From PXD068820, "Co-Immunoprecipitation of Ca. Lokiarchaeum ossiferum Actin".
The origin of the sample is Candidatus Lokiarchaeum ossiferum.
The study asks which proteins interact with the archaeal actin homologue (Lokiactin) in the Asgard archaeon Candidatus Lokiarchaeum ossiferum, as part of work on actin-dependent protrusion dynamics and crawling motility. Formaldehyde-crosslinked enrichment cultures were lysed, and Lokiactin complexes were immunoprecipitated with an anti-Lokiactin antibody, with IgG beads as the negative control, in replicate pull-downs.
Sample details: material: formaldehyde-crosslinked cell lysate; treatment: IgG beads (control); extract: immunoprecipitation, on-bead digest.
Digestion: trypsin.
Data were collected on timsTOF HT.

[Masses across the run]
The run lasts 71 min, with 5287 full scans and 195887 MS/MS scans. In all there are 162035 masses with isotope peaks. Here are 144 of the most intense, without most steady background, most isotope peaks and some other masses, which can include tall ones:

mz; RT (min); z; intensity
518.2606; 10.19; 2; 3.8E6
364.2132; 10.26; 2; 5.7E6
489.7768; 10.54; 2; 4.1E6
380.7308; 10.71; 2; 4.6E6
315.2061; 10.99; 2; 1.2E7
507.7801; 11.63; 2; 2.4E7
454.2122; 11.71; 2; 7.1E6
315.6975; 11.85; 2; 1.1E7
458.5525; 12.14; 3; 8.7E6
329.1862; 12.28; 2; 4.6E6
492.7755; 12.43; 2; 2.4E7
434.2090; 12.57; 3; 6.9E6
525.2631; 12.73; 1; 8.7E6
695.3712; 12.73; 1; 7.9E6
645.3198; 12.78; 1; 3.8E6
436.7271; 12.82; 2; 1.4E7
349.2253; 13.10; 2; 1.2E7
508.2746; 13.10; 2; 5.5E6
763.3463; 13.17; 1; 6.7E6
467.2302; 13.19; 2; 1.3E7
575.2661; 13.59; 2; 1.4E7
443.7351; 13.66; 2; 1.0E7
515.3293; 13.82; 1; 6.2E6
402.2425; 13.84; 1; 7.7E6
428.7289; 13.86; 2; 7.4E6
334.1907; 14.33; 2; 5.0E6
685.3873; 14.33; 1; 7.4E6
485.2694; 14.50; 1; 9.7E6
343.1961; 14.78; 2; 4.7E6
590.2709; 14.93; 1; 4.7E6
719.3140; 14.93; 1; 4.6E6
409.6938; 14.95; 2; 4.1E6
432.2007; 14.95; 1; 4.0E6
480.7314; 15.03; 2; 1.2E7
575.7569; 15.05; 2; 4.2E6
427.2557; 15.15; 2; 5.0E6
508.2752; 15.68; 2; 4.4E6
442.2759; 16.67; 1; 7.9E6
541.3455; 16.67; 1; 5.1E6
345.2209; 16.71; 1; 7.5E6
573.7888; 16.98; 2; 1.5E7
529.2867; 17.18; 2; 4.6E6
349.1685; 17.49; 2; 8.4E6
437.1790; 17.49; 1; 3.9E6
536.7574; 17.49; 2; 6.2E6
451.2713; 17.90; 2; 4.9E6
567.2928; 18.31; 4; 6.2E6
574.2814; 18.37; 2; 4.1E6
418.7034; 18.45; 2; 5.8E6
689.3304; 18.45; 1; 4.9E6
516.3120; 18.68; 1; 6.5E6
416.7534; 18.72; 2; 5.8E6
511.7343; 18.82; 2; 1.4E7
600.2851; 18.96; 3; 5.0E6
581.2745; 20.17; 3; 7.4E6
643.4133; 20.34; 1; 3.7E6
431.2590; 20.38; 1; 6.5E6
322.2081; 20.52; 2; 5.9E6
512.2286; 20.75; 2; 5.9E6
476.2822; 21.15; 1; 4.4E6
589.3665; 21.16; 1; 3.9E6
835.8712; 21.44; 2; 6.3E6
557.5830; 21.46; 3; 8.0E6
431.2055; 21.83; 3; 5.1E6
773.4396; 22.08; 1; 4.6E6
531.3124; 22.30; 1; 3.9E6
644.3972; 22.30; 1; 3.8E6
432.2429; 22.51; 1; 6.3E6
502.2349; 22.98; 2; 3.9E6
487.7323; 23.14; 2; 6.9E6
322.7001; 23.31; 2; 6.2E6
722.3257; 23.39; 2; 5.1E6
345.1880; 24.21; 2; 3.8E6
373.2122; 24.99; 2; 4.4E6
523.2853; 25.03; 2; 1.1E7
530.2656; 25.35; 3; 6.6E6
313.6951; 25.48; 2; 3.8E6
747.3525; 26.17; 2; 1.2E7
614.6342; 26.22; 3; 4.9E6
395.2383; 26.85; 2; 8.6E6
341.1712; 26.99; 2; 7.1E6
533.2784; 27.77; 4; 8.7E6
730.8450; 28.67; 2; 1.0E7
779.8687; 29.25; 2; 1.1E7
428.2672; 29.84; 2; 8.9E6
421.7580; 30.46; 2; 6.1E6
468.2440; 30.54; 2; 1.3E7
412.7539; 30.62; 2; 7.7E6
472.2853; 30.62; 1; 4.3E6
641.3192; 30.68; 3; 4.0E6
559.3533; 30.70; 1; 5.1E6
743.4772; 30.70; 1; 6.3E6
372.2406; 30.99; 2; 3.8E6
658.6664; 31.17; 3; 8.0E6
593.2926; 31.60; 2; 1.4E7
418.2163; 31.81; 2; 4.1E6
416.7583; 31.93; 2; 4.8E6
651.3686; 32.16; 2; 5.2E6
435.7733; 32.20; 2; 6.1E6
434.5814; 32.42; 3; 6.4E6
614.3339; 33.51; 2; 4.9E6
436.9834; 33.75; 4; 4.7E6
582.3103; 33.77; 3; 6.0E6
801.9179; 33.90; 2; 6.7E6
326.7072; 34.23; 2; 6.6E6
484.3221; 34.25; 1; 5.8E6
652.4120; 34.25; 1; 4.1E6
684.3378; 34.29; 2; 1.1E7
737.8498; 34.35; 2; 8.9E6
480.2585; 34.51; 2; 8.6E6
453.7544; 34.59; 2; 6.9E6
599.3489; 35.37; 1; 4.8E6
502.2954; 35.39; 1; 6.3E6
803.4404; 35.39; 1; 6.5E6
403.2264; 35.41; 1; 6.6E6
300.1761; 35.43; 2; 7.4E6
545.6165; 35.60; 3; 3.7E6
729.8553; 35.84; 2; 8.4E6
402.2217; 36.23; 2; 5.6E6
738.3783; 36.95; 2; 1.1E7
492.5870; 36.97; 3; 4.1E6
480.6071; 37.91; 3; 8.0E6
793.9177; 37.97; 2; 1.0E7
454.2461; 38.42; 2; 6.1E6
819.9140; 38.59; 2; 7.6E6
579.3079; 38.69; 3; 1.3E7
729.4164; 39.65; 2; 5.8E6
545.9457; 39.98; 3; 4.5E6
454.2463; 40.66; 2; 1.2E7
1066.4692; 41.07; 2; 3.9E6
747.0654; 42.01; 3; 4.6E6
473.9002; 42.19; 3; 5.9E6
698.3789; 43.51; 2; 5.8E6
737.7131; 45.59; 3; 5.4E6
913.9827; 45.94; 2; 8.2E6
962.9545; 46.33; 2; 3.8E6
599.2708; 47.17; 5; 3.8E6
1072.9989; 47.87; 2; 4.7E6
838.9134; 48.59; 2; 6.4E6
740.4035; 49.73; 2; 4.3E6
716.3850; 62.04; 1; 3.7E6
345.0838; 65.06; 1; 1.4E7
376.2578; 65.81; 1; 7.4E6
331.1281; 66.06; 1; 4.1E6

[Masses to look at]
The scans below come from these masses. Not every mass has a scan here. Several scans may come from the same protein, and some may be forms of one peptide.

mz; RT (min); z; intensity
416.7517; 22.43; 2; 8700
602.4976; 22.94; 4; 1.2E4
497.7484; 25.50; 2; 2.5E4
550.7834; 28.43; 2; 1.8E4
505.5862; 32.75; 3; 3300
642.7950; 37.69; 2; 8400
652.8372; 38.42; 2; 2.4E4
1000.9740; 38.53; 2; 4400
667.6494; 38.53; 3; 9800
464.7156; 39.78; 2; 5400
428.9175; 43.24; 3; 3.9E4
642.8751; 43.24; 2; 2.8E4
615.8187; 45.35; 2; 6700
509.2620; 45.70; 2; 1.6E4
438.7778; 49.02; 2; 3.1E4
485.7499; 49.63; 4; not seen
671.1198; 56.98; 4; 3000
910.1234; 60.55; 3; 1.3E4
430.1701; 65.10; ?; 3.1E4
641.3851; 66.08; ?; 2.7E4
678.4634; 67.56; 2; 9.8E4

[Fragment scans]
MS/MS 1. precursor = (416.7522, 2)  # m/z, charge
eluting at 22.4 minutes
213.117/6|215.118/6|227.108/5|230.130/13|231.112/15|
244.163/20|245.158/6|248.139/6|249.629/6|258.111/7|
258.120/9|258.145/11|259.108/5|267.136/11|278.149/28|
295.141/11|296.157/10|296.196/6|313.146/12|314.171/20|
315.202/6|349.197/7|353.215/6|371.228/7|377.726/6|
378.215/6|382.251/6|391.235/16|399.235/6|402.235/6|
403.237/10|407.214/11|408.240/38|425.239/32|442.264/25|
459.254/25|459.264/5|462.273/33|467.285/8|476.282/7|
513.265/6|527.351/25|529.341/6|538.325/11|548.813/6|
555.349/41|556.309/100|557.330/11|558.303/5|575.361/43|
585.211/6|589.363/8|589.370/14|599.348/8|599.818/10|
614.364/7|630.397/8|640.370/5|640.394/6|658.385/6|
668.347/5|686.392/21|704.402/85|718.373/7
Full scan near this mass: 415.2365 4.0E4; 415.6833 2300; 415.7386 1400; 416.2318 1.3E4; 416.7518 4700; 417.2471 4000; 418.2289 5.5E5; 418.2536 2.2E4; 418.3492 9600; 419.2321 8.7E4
Interpreted peaks: 278.149 = y(2) +MK | 391.235 = y(3) +I | 462.273 = y(4) +A | 575.361 = y(5) +I | 704.402 = y(6) +E | 258.145 = b(2) +KE | 371.228 = b(3) +I | 442.264 = b(4) +A | 555.349 = b(5) +I | 686.392 = b(6) +M | 353.215 = b(3)-H2O | 425.239 = b(4)-NH3 | 538.325 = b(5)-NH3 | 527.351 = a(5) | 408.240 = precursor-NH3 2+ | 296.157 = internal EIA-H2O | 314.171 = internal EIA
Candidate: KEIAIMK (near certain)
Protein: Response regulator (NEF87_001210, A0ABY6HN35)

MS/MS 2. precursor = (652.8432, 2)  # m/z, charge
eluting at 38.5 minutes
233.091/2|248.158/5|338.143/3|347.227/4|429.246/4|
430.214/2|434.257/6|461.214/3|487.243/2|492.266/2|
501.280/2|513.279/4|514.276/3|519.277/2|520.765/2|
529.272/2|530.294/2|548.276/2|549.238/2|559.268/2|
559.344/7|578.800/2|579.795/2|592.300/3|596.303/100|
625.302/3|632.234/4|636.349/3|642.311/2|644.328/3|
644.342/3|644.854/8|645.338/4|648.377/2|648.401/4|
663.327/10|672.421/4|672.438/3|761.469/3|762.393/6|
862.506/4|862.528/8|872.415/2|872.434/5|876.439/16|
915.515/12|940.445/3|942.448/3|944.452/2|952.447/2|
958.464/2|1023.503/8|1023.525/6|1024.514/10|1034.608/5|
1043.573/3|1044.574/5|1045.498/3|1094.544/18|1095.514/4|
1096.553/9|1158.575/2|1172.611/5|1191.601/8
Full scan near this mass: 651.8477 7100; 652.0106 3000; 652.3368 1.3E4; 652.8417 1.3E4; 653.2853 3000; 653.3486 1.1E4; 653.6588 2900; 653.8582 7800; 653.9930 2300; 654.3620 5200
Interpreted peaks: 248.158 = y(2) +TK | 347.227 = y(3) +V | 434.257 = y(4) +S | 663.327 = y(6) +ND | 762.393 = y(7) +V | 876.439 = y(8) +N | 1023.503 = y(9) +F | 1094.544 = y(10) +A | 1191.601 = y(11) +P | 596.303 = y(11) 2+ | 429.246 = b(4) | 958.464 = b(9) | 1158.575 = b(11) +VT | 430.214 = y(8)-NH3 2+ | 940.445 = b(9)-H2O | 644.328 = precursor-NH3 2+ | 529.272 = internal PAFNV
Candidate: IPAFNVNDSVTK (near certain)
Protein: Adenosylhomocysteinase (ahcY, A0ABY6HV84)

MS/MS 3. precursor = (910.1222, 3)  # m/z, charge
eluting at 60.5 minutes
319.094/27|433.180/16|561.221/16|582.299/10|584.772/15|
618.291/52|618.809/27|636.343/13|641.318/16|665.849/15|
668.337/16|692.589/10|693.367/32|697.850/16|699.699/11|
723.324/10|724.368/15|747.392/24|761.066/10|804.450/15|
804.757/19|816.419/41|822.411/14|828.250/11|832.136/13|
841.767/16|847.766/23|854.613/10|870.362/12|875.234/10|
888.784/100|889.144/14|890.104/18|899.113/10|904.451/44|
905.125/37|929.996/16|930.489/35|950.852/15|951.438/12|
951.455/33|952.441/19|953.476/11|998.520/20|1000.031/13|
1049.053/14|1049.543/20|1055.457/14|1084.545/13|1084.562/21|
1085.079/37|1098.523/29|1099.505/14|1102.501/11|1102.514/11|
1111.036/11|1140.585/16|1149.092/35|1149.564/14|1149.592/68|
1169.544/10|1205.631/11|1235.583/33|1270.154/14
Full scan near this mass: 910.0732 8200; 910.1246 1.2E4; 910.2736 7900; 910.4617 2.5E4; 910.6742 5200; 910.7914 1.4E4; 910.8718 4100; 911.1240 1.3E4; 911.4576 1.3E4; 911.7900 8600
Interpreted peaks: 636.343 = y(5) | 693.367 = y(6) +G | 822.411 = y(7) +E | 951.455 = y(8) +E | 1098.523 = y(9) +F | 1235.583 = y(10) +H | 618.291 = y(10) 2+ | 724.368 = y(12) 2+ +LV | 929.996 = y(16) 2+ | 998.520 = y(17) 2+ +H | 1049.053 = y(18) 2+ +T | 1084.562 = y(19) 2+ +A | 1149.092 = y(20) 2+ +E | 1205.631 = y(21) 2+ +I | 1270.154 = y(22) 2+ +E | 319.094 = b(2) +[Acetyl]-M[Oxidation]E | 561.221 = b(4) +IE | 870.362 = b(7) +ATH | 1055.457 = b(9) +NA | 584.772 = b(10) 2+ +I | 641.318 = b(11) 2+ +L | 697.850 = b(12) 2+ +L | 747.392 = b(13) 2+ +V | 1111.036 = b(19) 2+ | 1140.585 = y(20)-NH3 2+ | 1102.514 = b(19)-NH3 2+ | 888.784 = precursor-CH4SO 3+ | 904.451 = precursor-NH3 3+ | 930.489 = y(16) 2+ iso1 | 1149.592 = y(20) 2+ iso1
Candidate: [Acetyl]-M[Oxidation]EIEATHNAILLVHFEEGQFVSR (near certain)
Protein: Response regulator (NEF87_001210, A0ABY6HN35)

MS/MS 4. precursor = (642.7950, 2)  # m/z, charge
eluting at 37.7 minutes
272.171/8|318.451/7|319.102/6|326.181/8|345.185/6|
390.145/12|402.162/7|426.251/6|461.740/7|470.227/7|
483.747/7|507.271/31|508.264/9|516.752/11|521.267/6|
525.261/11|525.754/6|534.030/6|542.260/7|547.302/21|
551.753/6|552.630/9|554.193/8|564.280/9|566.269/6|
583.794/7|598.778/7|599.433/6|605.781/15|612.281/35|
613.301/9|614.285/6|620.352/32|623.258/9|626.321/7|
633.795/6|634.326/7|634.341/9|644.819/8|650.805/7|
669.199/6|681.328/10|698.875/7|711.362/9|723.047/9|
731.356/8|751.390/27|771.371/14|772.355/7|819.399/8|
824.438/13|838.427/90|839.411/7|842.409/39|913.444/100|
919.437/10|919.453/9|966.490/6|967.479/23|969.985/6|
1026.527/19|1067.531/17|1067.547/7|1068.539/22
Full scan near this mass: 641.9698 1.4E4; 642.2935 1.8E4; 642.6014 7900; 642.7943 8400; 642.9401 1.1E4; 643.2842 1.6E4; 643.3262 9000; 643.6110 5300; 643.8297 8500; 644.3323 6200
Interpreted peaks: 507.271 = y(5) | 620.352 = y(6) +L | 751.390 = y(7) +M | 838.427 = y(8) +S | 966.490 = y(9) +Q | 483.747 = y(9) 2+ | 1067.531 = y(10) +T | 614.285 = y(11) 2+ +C[Carbamidomethyl] | 319.102 = b(3) +GC[Carbamidomethyl]T | 525.261 = y(10)-H2O 2+ | 525.754 = y(10)-NH3 2+ | 605.781 = y(11)-NH3 2+ | 633.795 = precursor-H2O 2+ | 390.145 = internal C[Carbamidomethyl]TQ | 1068.539 = y(10) iso1
Candidate: GC[Carbamidomethyl]TQSMLGFGAR (near certain)
Protein: Adenosylhomocysteinase (ahcY, A0ABY6HV84)
Apparently also in the isolation window: TGTIAAEYFANK (2+, m/z 643.33): 771.371 = y(6) | 842.409 = y(7) | 913.444 = y(8) | 1026.527 = y(9)

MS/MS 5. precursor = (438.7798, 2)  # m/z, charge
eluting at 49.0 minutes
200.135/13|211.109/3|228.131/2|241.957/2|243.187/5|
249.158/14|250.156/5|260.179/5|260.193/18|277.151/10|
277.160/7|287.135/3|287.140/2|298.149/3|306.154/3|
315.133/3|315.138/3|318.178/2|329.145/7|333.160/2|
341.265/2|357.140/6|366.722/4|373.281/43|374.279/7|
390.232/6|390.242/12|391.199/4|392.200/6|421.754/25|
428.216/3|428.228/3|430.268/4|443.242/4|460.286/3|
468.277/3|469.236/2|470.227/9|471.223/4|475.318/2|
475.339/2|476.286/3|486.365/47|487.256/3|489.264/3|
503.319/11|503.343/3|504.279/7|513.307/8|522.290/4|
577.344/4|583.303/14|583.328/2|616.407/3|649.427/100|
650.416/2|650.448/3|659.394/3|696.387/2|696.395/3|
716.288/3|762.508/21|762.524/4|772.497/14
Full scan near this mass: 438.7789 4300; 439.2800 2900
Interpreted peaks: 260.193 = y(2) +LK | 373.281 = y(3) +L | 486.365 = y(4) +L | 649.427 = y(5) +Y | 762.508 = y(6) +L | 228.131 = b(2) +NL | 391.199 = b(3) +Y | 504.279 = b(4) +L | 211.109 = b(2)-NH3 | 487.256 = b(4)-NH3 | 476.286 = a(4) | 430.268 = precursor-NH3 2+ | 503.319 = internal LYLL
Candidate: NLYLLLK (near certain)
Protein: Response regulator (NEF87_001210, A0ABY6HN35)

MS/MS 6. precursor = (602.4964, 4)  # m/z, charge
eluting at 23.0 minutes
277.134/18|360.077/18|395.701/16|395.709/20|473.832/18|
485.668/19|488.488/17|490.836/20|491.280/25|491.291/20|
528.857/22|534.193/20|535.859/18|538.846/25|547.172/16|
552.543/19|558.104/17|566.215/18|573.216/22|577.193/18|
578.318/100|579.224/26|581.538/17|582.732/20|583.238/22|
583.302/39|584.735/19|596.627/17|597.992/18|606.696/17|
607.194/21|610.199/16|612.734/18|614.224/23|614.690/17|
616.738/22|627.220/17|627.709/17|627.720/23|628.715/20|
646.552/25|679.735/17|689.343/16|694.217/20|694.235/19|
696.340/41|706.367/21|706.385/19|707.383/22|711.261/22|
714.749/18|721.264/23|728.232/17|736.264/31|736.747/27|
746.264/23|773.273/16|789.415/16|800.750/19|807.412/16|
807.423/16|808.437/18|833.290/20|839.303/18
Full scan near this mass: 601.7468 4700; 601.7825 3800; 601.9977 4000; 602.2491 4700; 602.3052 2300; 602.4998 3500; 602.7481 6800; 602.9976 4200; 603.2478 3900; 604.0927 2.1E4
Interpreted peaks: -
Candidate: unidentified

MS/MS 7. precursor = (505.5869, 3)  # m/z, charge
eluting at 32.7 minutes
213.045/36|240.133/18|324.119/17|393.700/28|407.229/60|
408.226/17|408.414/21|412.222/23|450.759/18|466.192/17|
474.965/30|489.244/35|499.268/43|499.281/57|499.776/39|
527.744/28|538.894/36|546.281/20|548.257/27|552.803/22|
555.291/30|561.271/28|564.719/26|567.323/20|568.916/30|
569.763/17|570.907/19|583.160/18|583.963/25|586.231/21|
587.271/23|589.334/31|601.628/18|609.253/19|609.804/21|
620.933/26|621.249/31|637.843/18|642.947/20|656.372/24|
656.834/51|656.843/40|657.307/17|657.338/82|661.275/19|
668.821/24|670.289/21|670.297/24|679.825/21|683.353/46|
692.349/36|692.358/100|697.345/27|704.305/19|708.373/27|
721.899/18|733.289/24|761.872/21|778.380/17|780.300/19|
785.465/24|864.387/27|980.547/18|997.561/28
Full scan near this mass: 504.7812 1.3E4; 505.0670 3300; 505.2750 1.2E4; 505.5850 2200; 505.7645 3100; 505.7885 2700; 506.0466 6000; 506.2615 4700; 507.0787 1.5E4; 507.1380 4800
Interpreted peaks: 407.229 = y(3) +PYK | 785.465 = y(6) +HKL | 450.759 = y(7) 2+ +D | 997.561 = y(8) +P | 499.281 = y(8) 2+ | 656.834 = y(10) 2+ +WE | 692.358 = y(11) 2+ +A | 555.291 = y(9)-NH3 2+ | 683.353 = y(11)-H2O 2+ | 657.338 = y(10) 2+ iso1
Candidate: MAWEPDHKLPYK (near certain)
Protein: Adenosylhomocysteinase (ahcY, A0ABY6HV84)

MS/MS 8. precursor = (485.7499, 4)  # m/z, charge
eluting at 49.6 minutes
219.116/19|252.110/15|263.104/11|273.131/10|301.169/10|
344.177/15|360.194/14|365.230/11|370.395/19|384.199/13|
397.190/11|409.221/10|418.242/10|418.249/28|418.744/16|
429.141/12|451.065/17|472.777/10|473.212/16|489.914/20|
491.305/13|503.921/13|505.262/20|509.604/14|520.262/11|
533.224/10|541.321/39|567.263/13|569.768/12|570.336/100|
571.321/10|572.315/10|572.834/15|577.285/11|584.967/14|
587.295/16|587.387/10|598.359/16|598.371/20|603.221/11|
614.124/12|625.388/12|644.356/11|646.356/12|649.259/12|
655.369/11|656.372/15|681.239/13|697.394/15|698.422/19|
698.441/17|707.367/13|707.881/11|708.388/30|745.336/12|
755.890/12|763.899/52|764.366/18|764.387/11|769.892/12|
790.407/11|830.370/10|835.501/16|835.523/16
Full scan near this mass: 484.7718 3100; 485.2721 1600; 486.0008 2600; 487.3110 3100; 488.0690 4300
Interpreted peaks: 360.194 = y(3) +NAR | 570.336 = y(5) +PI | 698.422 = y(6) +K | 835.501 = y(7) +H | 418.249 = y(7) 2+ | 541.321 = y(9) 2+ +FV | 655.369 = y(11) 2+ +DL | 763.899 = y(13) 2+ +NC | 509.604 = y(13) 3+ | 489.914 = b(12) 3+ | 646.356 = y(11)-H2O 2+ | 397.190 = b(3)-NH3 | 273.131 = a(2) | 365.230 = internal VHK
Candidate: NWLNCDLFVHKPINAR (near certain)
Protein: Response regulator (NEF87_001210, A0ABY6HN35)

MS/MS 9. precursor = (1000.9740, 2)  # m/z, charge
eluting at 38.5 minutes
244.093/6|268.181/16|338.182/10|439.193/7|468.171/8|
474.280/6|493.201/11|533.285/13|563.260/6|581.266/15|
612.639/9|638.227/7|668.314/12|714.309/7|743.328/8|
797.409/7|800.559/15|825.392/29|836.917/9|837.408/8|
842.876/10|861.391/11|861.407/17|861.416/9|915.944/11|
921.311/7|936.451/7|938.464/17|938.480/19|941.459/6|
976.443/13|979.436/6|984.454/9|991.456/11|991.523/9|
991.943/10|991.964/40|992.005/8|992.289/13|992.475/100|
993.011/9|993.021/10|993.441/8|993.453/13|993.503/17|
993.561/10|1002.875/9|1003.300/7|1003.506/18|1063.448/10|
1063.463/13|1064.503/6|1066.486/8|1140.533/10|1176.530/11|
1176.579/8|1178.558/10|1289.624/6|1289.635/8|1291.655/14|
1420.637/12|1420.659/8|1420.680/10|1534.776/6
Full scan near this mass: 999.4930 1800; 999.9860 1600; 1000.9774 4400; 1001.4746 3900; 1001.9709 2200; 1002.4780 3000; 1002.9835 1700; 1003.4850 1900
Interpreted peaks: 861.407 = y(7) | 976.443 = y(8) +D | 1063.463 = y(9) +S | 1289.635 = y(11) +LI | 1420.680 = y(12) +M | 936.451 = y(16) 2+ | 244.093 = b(2) +EN | 581.266 = b(5) +SHI | 825.392 = b(7) +ML | 938.480 = b(8) +I | 1140.533 = b(10) +SD | 563.260 = b(5)-H2O | 991.964 = precursor-H2O 2+ | 338.182 = internal SHI
Candidate: ENSHIMLISDSNENELR (near certain)
Protein: AbrB/MazE/SpoVT family DNA-binding domain-containing protein (NEF87_003652, A0ABY6HX04)

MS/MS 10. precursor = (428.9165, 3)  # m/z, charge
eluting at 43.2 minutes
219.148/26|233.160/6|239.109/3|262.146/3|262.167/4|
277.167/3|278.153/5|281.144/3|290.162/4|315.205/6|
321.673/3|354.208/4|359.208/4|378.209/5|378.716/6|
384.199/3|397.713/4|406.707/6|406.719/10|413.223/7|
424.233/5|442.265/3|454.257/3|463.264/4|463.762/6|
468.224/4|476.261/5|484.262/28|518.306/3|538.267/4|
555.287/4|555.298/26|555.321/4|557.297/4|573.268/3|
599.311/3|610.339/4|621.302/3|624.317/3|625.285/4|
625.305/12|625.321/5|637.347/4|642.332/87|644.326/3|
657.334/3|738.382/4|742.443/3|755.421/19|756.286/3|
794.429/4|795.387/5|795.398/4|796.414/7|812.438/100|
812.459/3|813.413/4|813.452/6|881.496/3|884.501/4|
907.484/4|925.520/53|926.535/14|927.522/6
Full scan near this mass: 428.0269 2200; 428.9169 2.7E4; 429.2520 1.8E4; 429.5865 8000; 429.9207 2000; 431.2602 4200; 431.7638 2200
Interpreted peaks: 413.223 = y(3) +HTR | 484.262 = y(4) +A | 555.298 = y(5) +A | 278.153 = y(5) 2+ | 642.332 = y(6) +S | 321.673 = y(6) 2+ | 755.421 = y(7) +L | 378.209 = y(7) 2+ | 812.438 = y(8) +G | 406.719 = y(8) 2+ | 925.520 = y(9) +I | 463.264 = y(9) 2+ | 538.267 = y(5)-NH3 | 624.317 = y(6)-H2O | 625.305 = y(6)-NH3 | 738.382 = y(7)-NH3 | 794.429 = y(8)-H2O | 397.713 = y(8)-H2O 2+ | 454.257 = y(9)-H2O 2+
Candidate: IFVIGLSAAHTR (near certain)
Protein: Response regulator (NEF87_001210, A0ABY6HN35)

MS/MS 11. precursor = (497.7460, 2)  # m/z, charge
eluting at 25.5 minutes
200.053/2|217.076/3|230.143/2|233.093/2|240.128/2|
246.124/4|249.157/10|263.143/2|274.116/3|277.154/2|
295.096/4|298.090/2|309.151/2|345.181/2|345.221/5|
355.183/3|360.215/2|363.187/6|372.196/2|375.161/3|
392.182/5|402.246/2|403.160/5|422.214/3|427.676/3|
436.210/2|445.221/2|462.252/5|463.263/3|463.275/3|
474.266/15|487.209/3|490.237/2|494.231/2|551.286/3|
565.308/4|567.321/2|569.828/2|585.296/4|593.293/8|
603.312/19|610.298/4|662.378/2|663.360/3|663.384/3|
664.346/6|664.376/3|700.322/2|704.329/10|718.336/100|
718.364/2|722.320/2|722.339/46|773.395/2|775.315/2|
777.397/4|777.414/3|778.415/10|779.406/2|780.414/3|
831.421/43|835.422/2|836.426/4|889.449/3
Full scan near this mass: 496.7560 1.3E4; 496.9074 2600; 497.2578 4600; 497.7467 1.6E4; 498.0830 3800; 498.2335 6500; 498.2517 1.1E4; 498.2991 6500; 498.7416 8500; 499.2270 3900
Interpreted peaks: 345.221 = y(3) +VAR | 474.266 = y(4) +E | 603.312 = y(5) +E | 718.336 = y(6) +D | 831.421 = y(7) +L | 277.154 = b(2) +YL | 392.182 = b(3) +D | 585.296 = y(5)-H2O | 700.322 = y(6)-H2O | 249.157 = a(2)
Candidate: YLDEEVAR (near certain)
Protein: Adenosylhomocysteinase (ahcY, A0ABY6HV84)

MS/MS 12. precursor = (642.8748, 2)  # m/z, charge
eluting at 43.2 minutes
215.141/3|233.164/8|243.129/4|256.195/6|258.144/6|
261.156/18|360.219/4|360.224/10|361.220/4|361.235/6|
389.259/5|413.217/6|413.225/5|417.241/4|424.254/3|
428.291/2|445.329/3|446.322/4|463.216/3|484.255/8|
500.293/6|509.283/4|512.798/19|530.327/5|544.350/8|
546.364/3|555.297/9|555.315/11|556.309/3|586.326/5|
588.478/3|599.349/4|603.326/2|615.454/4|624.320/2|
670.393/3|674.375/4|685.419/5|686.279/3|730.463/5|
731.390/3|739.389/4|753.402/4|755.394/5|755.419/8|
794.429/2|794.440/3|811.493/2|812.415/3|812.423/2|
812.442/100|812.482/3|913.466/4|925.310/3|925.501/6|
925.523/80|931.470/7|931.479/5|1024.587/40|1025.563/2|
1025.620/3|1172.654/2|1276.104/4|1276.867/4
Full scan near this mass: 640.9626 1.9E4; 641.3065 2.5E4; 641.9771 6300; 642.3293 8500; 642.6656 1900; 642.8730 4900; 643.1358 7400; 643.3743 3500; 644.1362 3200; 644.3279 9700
The same neutral mass as scan 10, in a different charge state and at about the same time. The peaks in common include that scan's y(3), y(4), y(5), y(7), y(8) and y(9).
Interpreted peaks: 413.225 = y(3) +HTR | 484.255 = y(4) +A | 555.297 = y(5) +A | 755.419 = y(7) +LS | 812.442 = y(8) +G | 925.523 = y(9) +I | 1024.587 = y(10) +V | 512.798 = y(10) 2+ | 586.326 = y(11) 2+ +F | 261.156 = b(2) +IF | 360.224 = b(3) +V | 530.327 = b(5) +IG | 730.463 = b(7) +LS | 624.320 = y(6)-H2O | 794.429 = y(8)-H2O | 233.164 = a(2) | 258.144 = internal GLS
Candidate: IFVIGLSAAHTR (near certain)
Protein: Response regulator (NEF87_001210, A0ABY6HN35)

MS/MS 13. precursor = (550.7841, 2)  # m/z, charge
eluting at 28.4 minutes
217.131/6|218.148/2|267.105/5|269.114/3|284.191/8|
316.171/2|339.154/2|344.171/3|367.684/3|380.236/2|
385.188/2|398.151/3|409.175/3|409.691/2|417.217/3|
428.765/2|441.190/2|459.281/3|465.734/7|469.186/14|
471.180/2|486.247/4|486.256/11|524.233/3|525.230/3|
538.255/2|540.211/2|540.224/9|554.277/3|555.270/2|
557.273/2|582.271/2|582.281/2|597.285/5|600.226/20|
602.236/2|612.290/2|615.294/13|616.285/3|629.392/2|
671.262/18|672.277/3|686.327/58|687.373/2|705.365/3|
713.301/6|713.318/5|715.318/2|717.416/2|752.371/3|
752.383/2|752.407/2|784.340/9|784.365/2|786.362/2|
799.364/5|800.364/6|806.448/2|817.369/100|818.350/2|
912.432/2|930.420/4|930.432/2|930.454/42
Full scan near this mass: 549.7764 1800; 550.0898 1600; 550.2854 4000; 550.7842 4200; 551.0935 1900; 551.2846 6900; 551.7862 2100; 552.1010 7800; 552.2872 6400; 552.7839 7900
Interpreted peaks: 218.148 = y(2) +AK | 486.247 = y(4) +HM | 615.294 = y(5) +E | 686.327 = y(6) +A | 817.369 = y(7) +M | 930.454 = y(8) +I | 465.734 = y(8) 2+ | 752.371 = b(7) | 597.285 = y(5)-H2O | 799.364 = y(7)-H2O | 912.432 = y(8)-H2O | 367.684 = b(7)-H2O 2+ | 316.171 = internal IMA | 398.151 = internal EHM | 469.186 = internal MAEH | 800.364 = y(7)-H2O iso1
Candidate: GIIMAEHMAK (near certain)
Protein: Adenosylhomocysteinase (ahcY, A0ABY6HV84)

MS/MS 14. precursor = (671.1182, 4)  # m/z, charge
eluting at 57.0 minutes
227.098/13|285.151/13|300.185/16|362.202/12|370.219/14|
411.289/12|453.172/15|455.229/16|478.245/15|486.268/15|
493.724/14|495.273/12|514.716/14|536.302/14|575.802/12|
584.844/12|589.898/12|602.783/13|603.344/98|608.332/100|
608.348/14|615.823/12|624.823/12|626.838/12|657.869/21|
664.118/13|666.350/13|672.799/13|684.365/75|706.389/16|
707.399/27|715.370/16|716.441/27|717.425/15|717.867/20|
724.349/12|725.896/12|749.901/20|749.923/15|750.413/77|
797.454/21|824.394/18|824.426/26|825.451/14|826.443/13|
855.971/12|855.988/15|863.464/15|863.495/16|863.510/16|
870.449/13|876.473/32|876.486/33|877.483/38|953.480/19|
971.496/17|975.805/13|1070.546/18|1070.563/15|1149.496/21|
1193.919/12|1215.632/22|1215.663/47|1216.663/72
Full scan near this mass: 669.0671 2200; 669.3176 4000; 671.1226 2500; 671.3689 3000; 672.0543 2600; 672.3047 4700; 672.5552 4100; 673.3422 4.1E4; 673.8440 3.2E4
Interpreted peaks: 876.486 = y(7) | 1215.663 = y(10) +PEL | 608.332 = y(10) 2+ | 657.869 = y(11) 2+ +V | 706.389 = y(12) 2+ +P | 749.901 = y(13) 2+ +S | 855.988 = y(15) 2+ +VI | 684.365 = b(6) | 870.449 = b(7) +W | 971.496 = b(8) +T | 1070.563 = b(9) +V | 797.454 = y(14)-H2O 2+ | 666.350 = b(6)-H2O | 953.480 = b(8)-H2O | 626.838 = b(11)-H2O 2+
Candidate: KNQIAEWTVISPVPELPVEEFKK (very likely)
Protein: AbrB/MazE/SpoVT family DNA-binding domain-containing protein (NEF87_003652, A0ABY6HX04)

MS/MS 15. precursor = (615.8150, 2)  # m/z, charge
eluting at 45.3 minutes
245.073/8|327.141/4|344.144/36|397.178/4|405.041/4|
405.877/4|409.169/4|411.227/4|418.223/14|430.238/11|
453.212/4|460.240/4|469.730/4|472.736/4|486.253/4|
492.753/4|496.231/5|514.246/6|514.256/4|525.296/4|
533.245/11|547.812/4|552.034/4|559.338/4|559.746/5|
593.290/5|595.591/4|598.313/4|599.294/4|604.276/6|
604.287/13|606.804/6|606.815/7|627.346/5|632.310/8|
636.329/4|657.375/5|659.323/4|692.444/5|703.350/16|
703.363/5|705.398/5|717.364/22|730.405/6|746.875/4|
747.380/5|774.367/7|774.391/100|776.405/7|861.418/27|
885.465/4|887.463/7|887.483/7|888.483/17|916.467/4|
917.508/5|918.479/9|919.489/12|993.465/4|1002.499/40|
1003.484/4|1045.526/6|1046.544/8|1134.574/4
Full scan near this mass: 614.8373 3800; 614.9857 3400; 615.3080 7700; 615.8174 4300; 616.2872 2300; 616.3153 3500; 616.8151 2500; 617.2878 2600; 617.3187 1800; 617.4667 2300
Interpreted peaks: 418.223 = y(3) +WGR | 533.245 = y(4) +D | 604.287 = y(5) +A | 717.364 = y(6) +L | 774.391 = y(7) +G | 887.483 = y(8) +I | 1002.499 = y(9) +D | 344.144 = b(3) +VED | 514.256 = b(5) +IG | 627.346 = b(6) +L | 492.753 = y(9)-H2O 2+ | 496.231 = b(5)-H2O | 606.804 = precursor-H2O 2+
Candidate: VEDIGLADWGR (near certain)
Protein: Adenosylhomocysteinase (ahcY, A0ABY6HV84)

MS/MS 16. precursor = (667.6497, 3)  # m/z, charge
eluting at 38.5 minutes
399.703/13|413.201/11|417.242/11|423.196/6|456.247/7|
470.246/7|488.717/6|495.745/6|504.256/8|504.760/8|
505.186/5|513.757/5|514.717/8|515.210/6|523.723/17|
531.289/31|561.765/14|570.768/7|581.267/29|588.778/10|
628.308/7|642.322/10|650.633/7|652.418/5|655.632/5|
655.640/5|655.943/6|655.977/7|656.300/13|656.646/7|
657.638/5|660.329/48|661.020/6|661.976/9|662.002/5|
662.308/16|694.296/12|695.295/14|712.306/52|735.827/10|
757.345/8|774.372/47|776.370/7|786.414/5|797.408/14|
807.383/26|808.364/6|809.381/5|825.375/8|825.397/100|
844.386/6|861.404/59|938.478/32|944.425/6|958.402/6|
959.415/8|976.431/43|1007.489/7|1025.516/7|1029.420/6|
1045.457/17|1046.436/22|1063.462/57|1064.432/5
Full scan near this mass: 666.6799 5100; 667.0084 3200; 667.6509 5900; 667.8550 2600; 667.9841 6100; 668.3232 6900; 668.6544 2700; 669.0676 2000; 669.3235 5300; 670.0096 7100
The same neutral mass as scan 9, at another charge and at about the same time. The peaks in common include that scan's b(5), b(7), b(8), y(7), y(8) and y(9).
Interpreted peaks: 417.242 = y(3) +ELR | 531.289 = y(4) +N | 660.329 = y(5) +E | 774.372 = y(6) +N | 861.404 = y(7) +S | 976.431 = y(8) +D | 488.717 = y(8) 2+ | 1063.462 = y(9) +S | 588.778 = y(10) 2+ +I | 581.267 = b(5) | 712.306 = b(6) +M | 825.397 = b(7) +L | 413.201 = b(7) 2+ | 938.478 = b(8) +I | 1025.516 = b(9) +S | 570.768 = b(10) 2+ +D | 735.827 = b(13) 2+ +SNE | 642.322 = y(5)-H2O | 757.345 = y(6)-NH3 | 844.386 = y(7)-NH3 | 959.415 = y(8)-NH3 | 1045.457 = y(9)-H2O | 1046.436 = y(9)-NH3 | 523.723 = y(9)-NH3 2+ | 694.296 = b(6)-H2O | 807.383 = b(7)-H2O | 808.364 = b(7)-NH3 | 1007.489 = b(9)-H2O | 504.256 = b(9)-H2O 2+ | 561.765 = b(10)-H2O 2+ | 662.308 = b(12)-H2O 2+ | 661.976 = precursor-NH3 3+ | 504.760 = b(9)-H2O 2+ iso1
Candidate: ENSHIMLISDSNENELR (near certain)
Protein: AbrB/MazE/SpoVT family DNA-binding domain-containing protein (NEF87_003652, A0ABY6HX04)

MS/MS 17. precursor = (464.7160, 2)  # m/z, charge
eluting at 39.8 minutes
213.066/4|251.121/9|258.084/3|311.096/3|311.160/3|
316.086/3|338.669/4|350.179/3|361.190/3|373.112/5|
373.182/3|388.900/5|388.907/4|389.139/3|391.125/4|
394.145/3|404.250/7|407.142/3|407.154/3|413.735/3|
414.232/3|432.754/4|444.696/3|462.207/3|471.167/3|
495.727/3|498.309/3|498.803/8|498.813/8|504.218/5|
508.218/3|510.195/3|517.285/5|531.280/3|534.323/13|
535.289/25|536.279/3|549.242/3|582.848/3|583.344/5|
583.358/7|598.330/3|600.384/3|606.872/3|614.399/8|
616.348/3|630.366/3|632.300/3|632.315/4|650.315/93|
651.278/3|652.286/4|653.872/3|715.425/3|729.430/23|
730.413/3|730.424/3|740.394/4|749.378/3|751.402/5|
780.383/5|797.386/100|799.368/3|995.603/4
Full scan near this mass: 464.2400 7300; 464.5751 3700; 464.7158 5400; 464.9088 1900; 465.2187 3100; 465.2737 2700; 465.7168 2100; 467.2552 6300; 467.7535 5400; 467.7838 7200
Interpreted peaks: 404.250 = y(4) | 535.289 = y(5) +M | 650.315 = y(6) +D | 797.386 = y(7) +F | 394.145 = b(3) +MFD | 517.285 = y(5)-H2O | 632.300 = y(6)-H2O | 251.121 = a(2) | 391.125 = internal DMSG
Candidate: MFDMSGIK (very likely)
Protein: Adenosylhomocysteinase (ahcY, A0ABY6HV84)

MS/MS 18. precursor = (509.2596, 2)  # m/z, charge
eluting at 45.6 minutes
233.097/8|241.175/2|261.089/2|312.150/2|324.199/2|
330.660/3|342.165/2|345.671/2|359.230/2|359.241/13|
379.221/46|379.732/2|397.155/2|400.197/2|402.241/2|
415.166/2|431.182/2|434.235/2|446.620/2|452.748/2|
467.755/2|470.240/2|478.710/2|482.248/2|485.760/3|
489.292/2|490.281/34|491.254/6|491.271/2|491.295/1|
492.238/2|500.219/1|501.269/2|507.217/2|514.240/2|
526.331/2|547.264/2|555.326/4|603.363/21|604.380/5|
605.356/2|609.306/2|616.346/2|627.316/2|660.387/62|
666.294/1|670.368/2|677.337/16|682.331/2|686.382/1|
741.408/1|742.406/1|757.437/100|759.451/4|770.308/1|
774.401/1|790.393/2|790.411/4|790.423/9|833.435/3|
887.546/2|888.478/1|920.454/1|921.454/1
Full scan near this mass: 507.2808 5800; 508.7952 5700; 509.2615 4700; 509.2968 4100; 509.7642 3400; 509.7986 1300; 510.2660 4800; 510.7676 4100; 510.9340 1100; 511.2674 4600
Interpreted peaks: 359.241 = y(3) +ALR | 490.281 = y(4) +M | 603.363 = y(5) +L | 660.387 = y(6) +G | 757.437 = y(7) +P | 379.221 = y(7) 2+ | 888.478 = y(8) +M | 261.089 = b(2) +EM | 415.166 = b(4) +PG | 397.155 = b(4)-H2O | 233.097 = a(2) | 470.240 = internal PGLMA
Candidate: EMPGLMALR (near certain)
Protein: Adenosylhomocysteinase (ahcY, A0ABY6HV84)

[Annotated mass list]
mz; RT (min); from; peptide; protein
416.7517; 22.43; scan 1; KEIAIMK; Response regulator (A0ABY6HN35)
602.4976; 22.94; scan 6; unassigned; -
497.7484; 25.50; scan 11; YLDEEVAR; ahcY
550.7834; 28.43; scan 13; GIIMAEHMAK; ahcY
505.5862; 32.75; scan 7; MAWEPDHKLPYK; ahcY
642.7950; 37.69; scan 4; GC[Carbamidomethyl]TQSMLGFGAR; ahcY
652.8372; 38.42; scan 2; IPAFNVNDSVTK; ahcY
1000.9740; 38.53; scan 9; ENSHIMLISDSNENELR; AbrB/MazE/SpoVT family DNA-binding domain-containing protein (A0ABY6HX04)
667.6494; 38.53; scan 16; ENSHIMLISDSNENELR; AbrB/MazE/SpoVT family DNA-binding domain-containing protein (A0ABY6HX04)
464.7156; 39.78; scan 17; MFDMSGIK; ahcY
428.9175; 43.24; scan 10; IFVIGLSAAHTR; Response regulator (A0ABY6HN35)
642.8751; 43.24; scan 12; IFVIGLSAAHTR; Response regulator (A0ABY6HN35)
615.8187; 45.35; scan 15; VEDIGLADWGR; ahcY
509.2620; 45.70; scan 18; EMPGLMALR; ahcY
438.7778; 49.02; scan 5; NLYLLLK; Response regulator (A0ABY6HN35)
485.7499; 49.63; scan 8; NWLNCDLFVHKPINAR; Response regulator (A0ABY6HN35)
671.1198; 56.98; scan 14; KNQIAEWTVISPVPELPVEEFKK; AbrB/MazE/SpoVT family DNA-binding domain-containing protein (A0ABY6HX04)
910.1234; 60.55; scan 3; [Acetyl]-M[Oxidation]EIEATHNAILLVHFEEGQFVSR; Response regulator (A0ABY6HN35)
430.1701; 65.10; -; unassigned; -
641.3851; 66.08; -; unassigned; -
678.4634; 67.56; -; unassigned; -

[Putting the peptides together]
- Scans 1, 3, 5, 8, 10 and 12: 5 peptides of Response regulator (NEF87_001210, A0ABY6HN35). These scans cover residues 1-23, 83-94 and 108-137 of its 152 residues.
- Scans 2, 4, 7, 11, 13, 15, 17 and 18: 8 peptides of Adenosylhomocysteinase (ahcY, A0ABY6HV84). These scans cover residues 1-31, 40-48, 187-198, 239-250, 292-301 and 400-407 of its 443 residues.
- Scans 9, 14 and 16: 2 peptides of AbrB/MazE/SpoVT family DNA-binding domain-containing protein (NEF87_003652, A0ABY6HX04). These scans cover residues 29-45 and 95-117 of its 139 residues.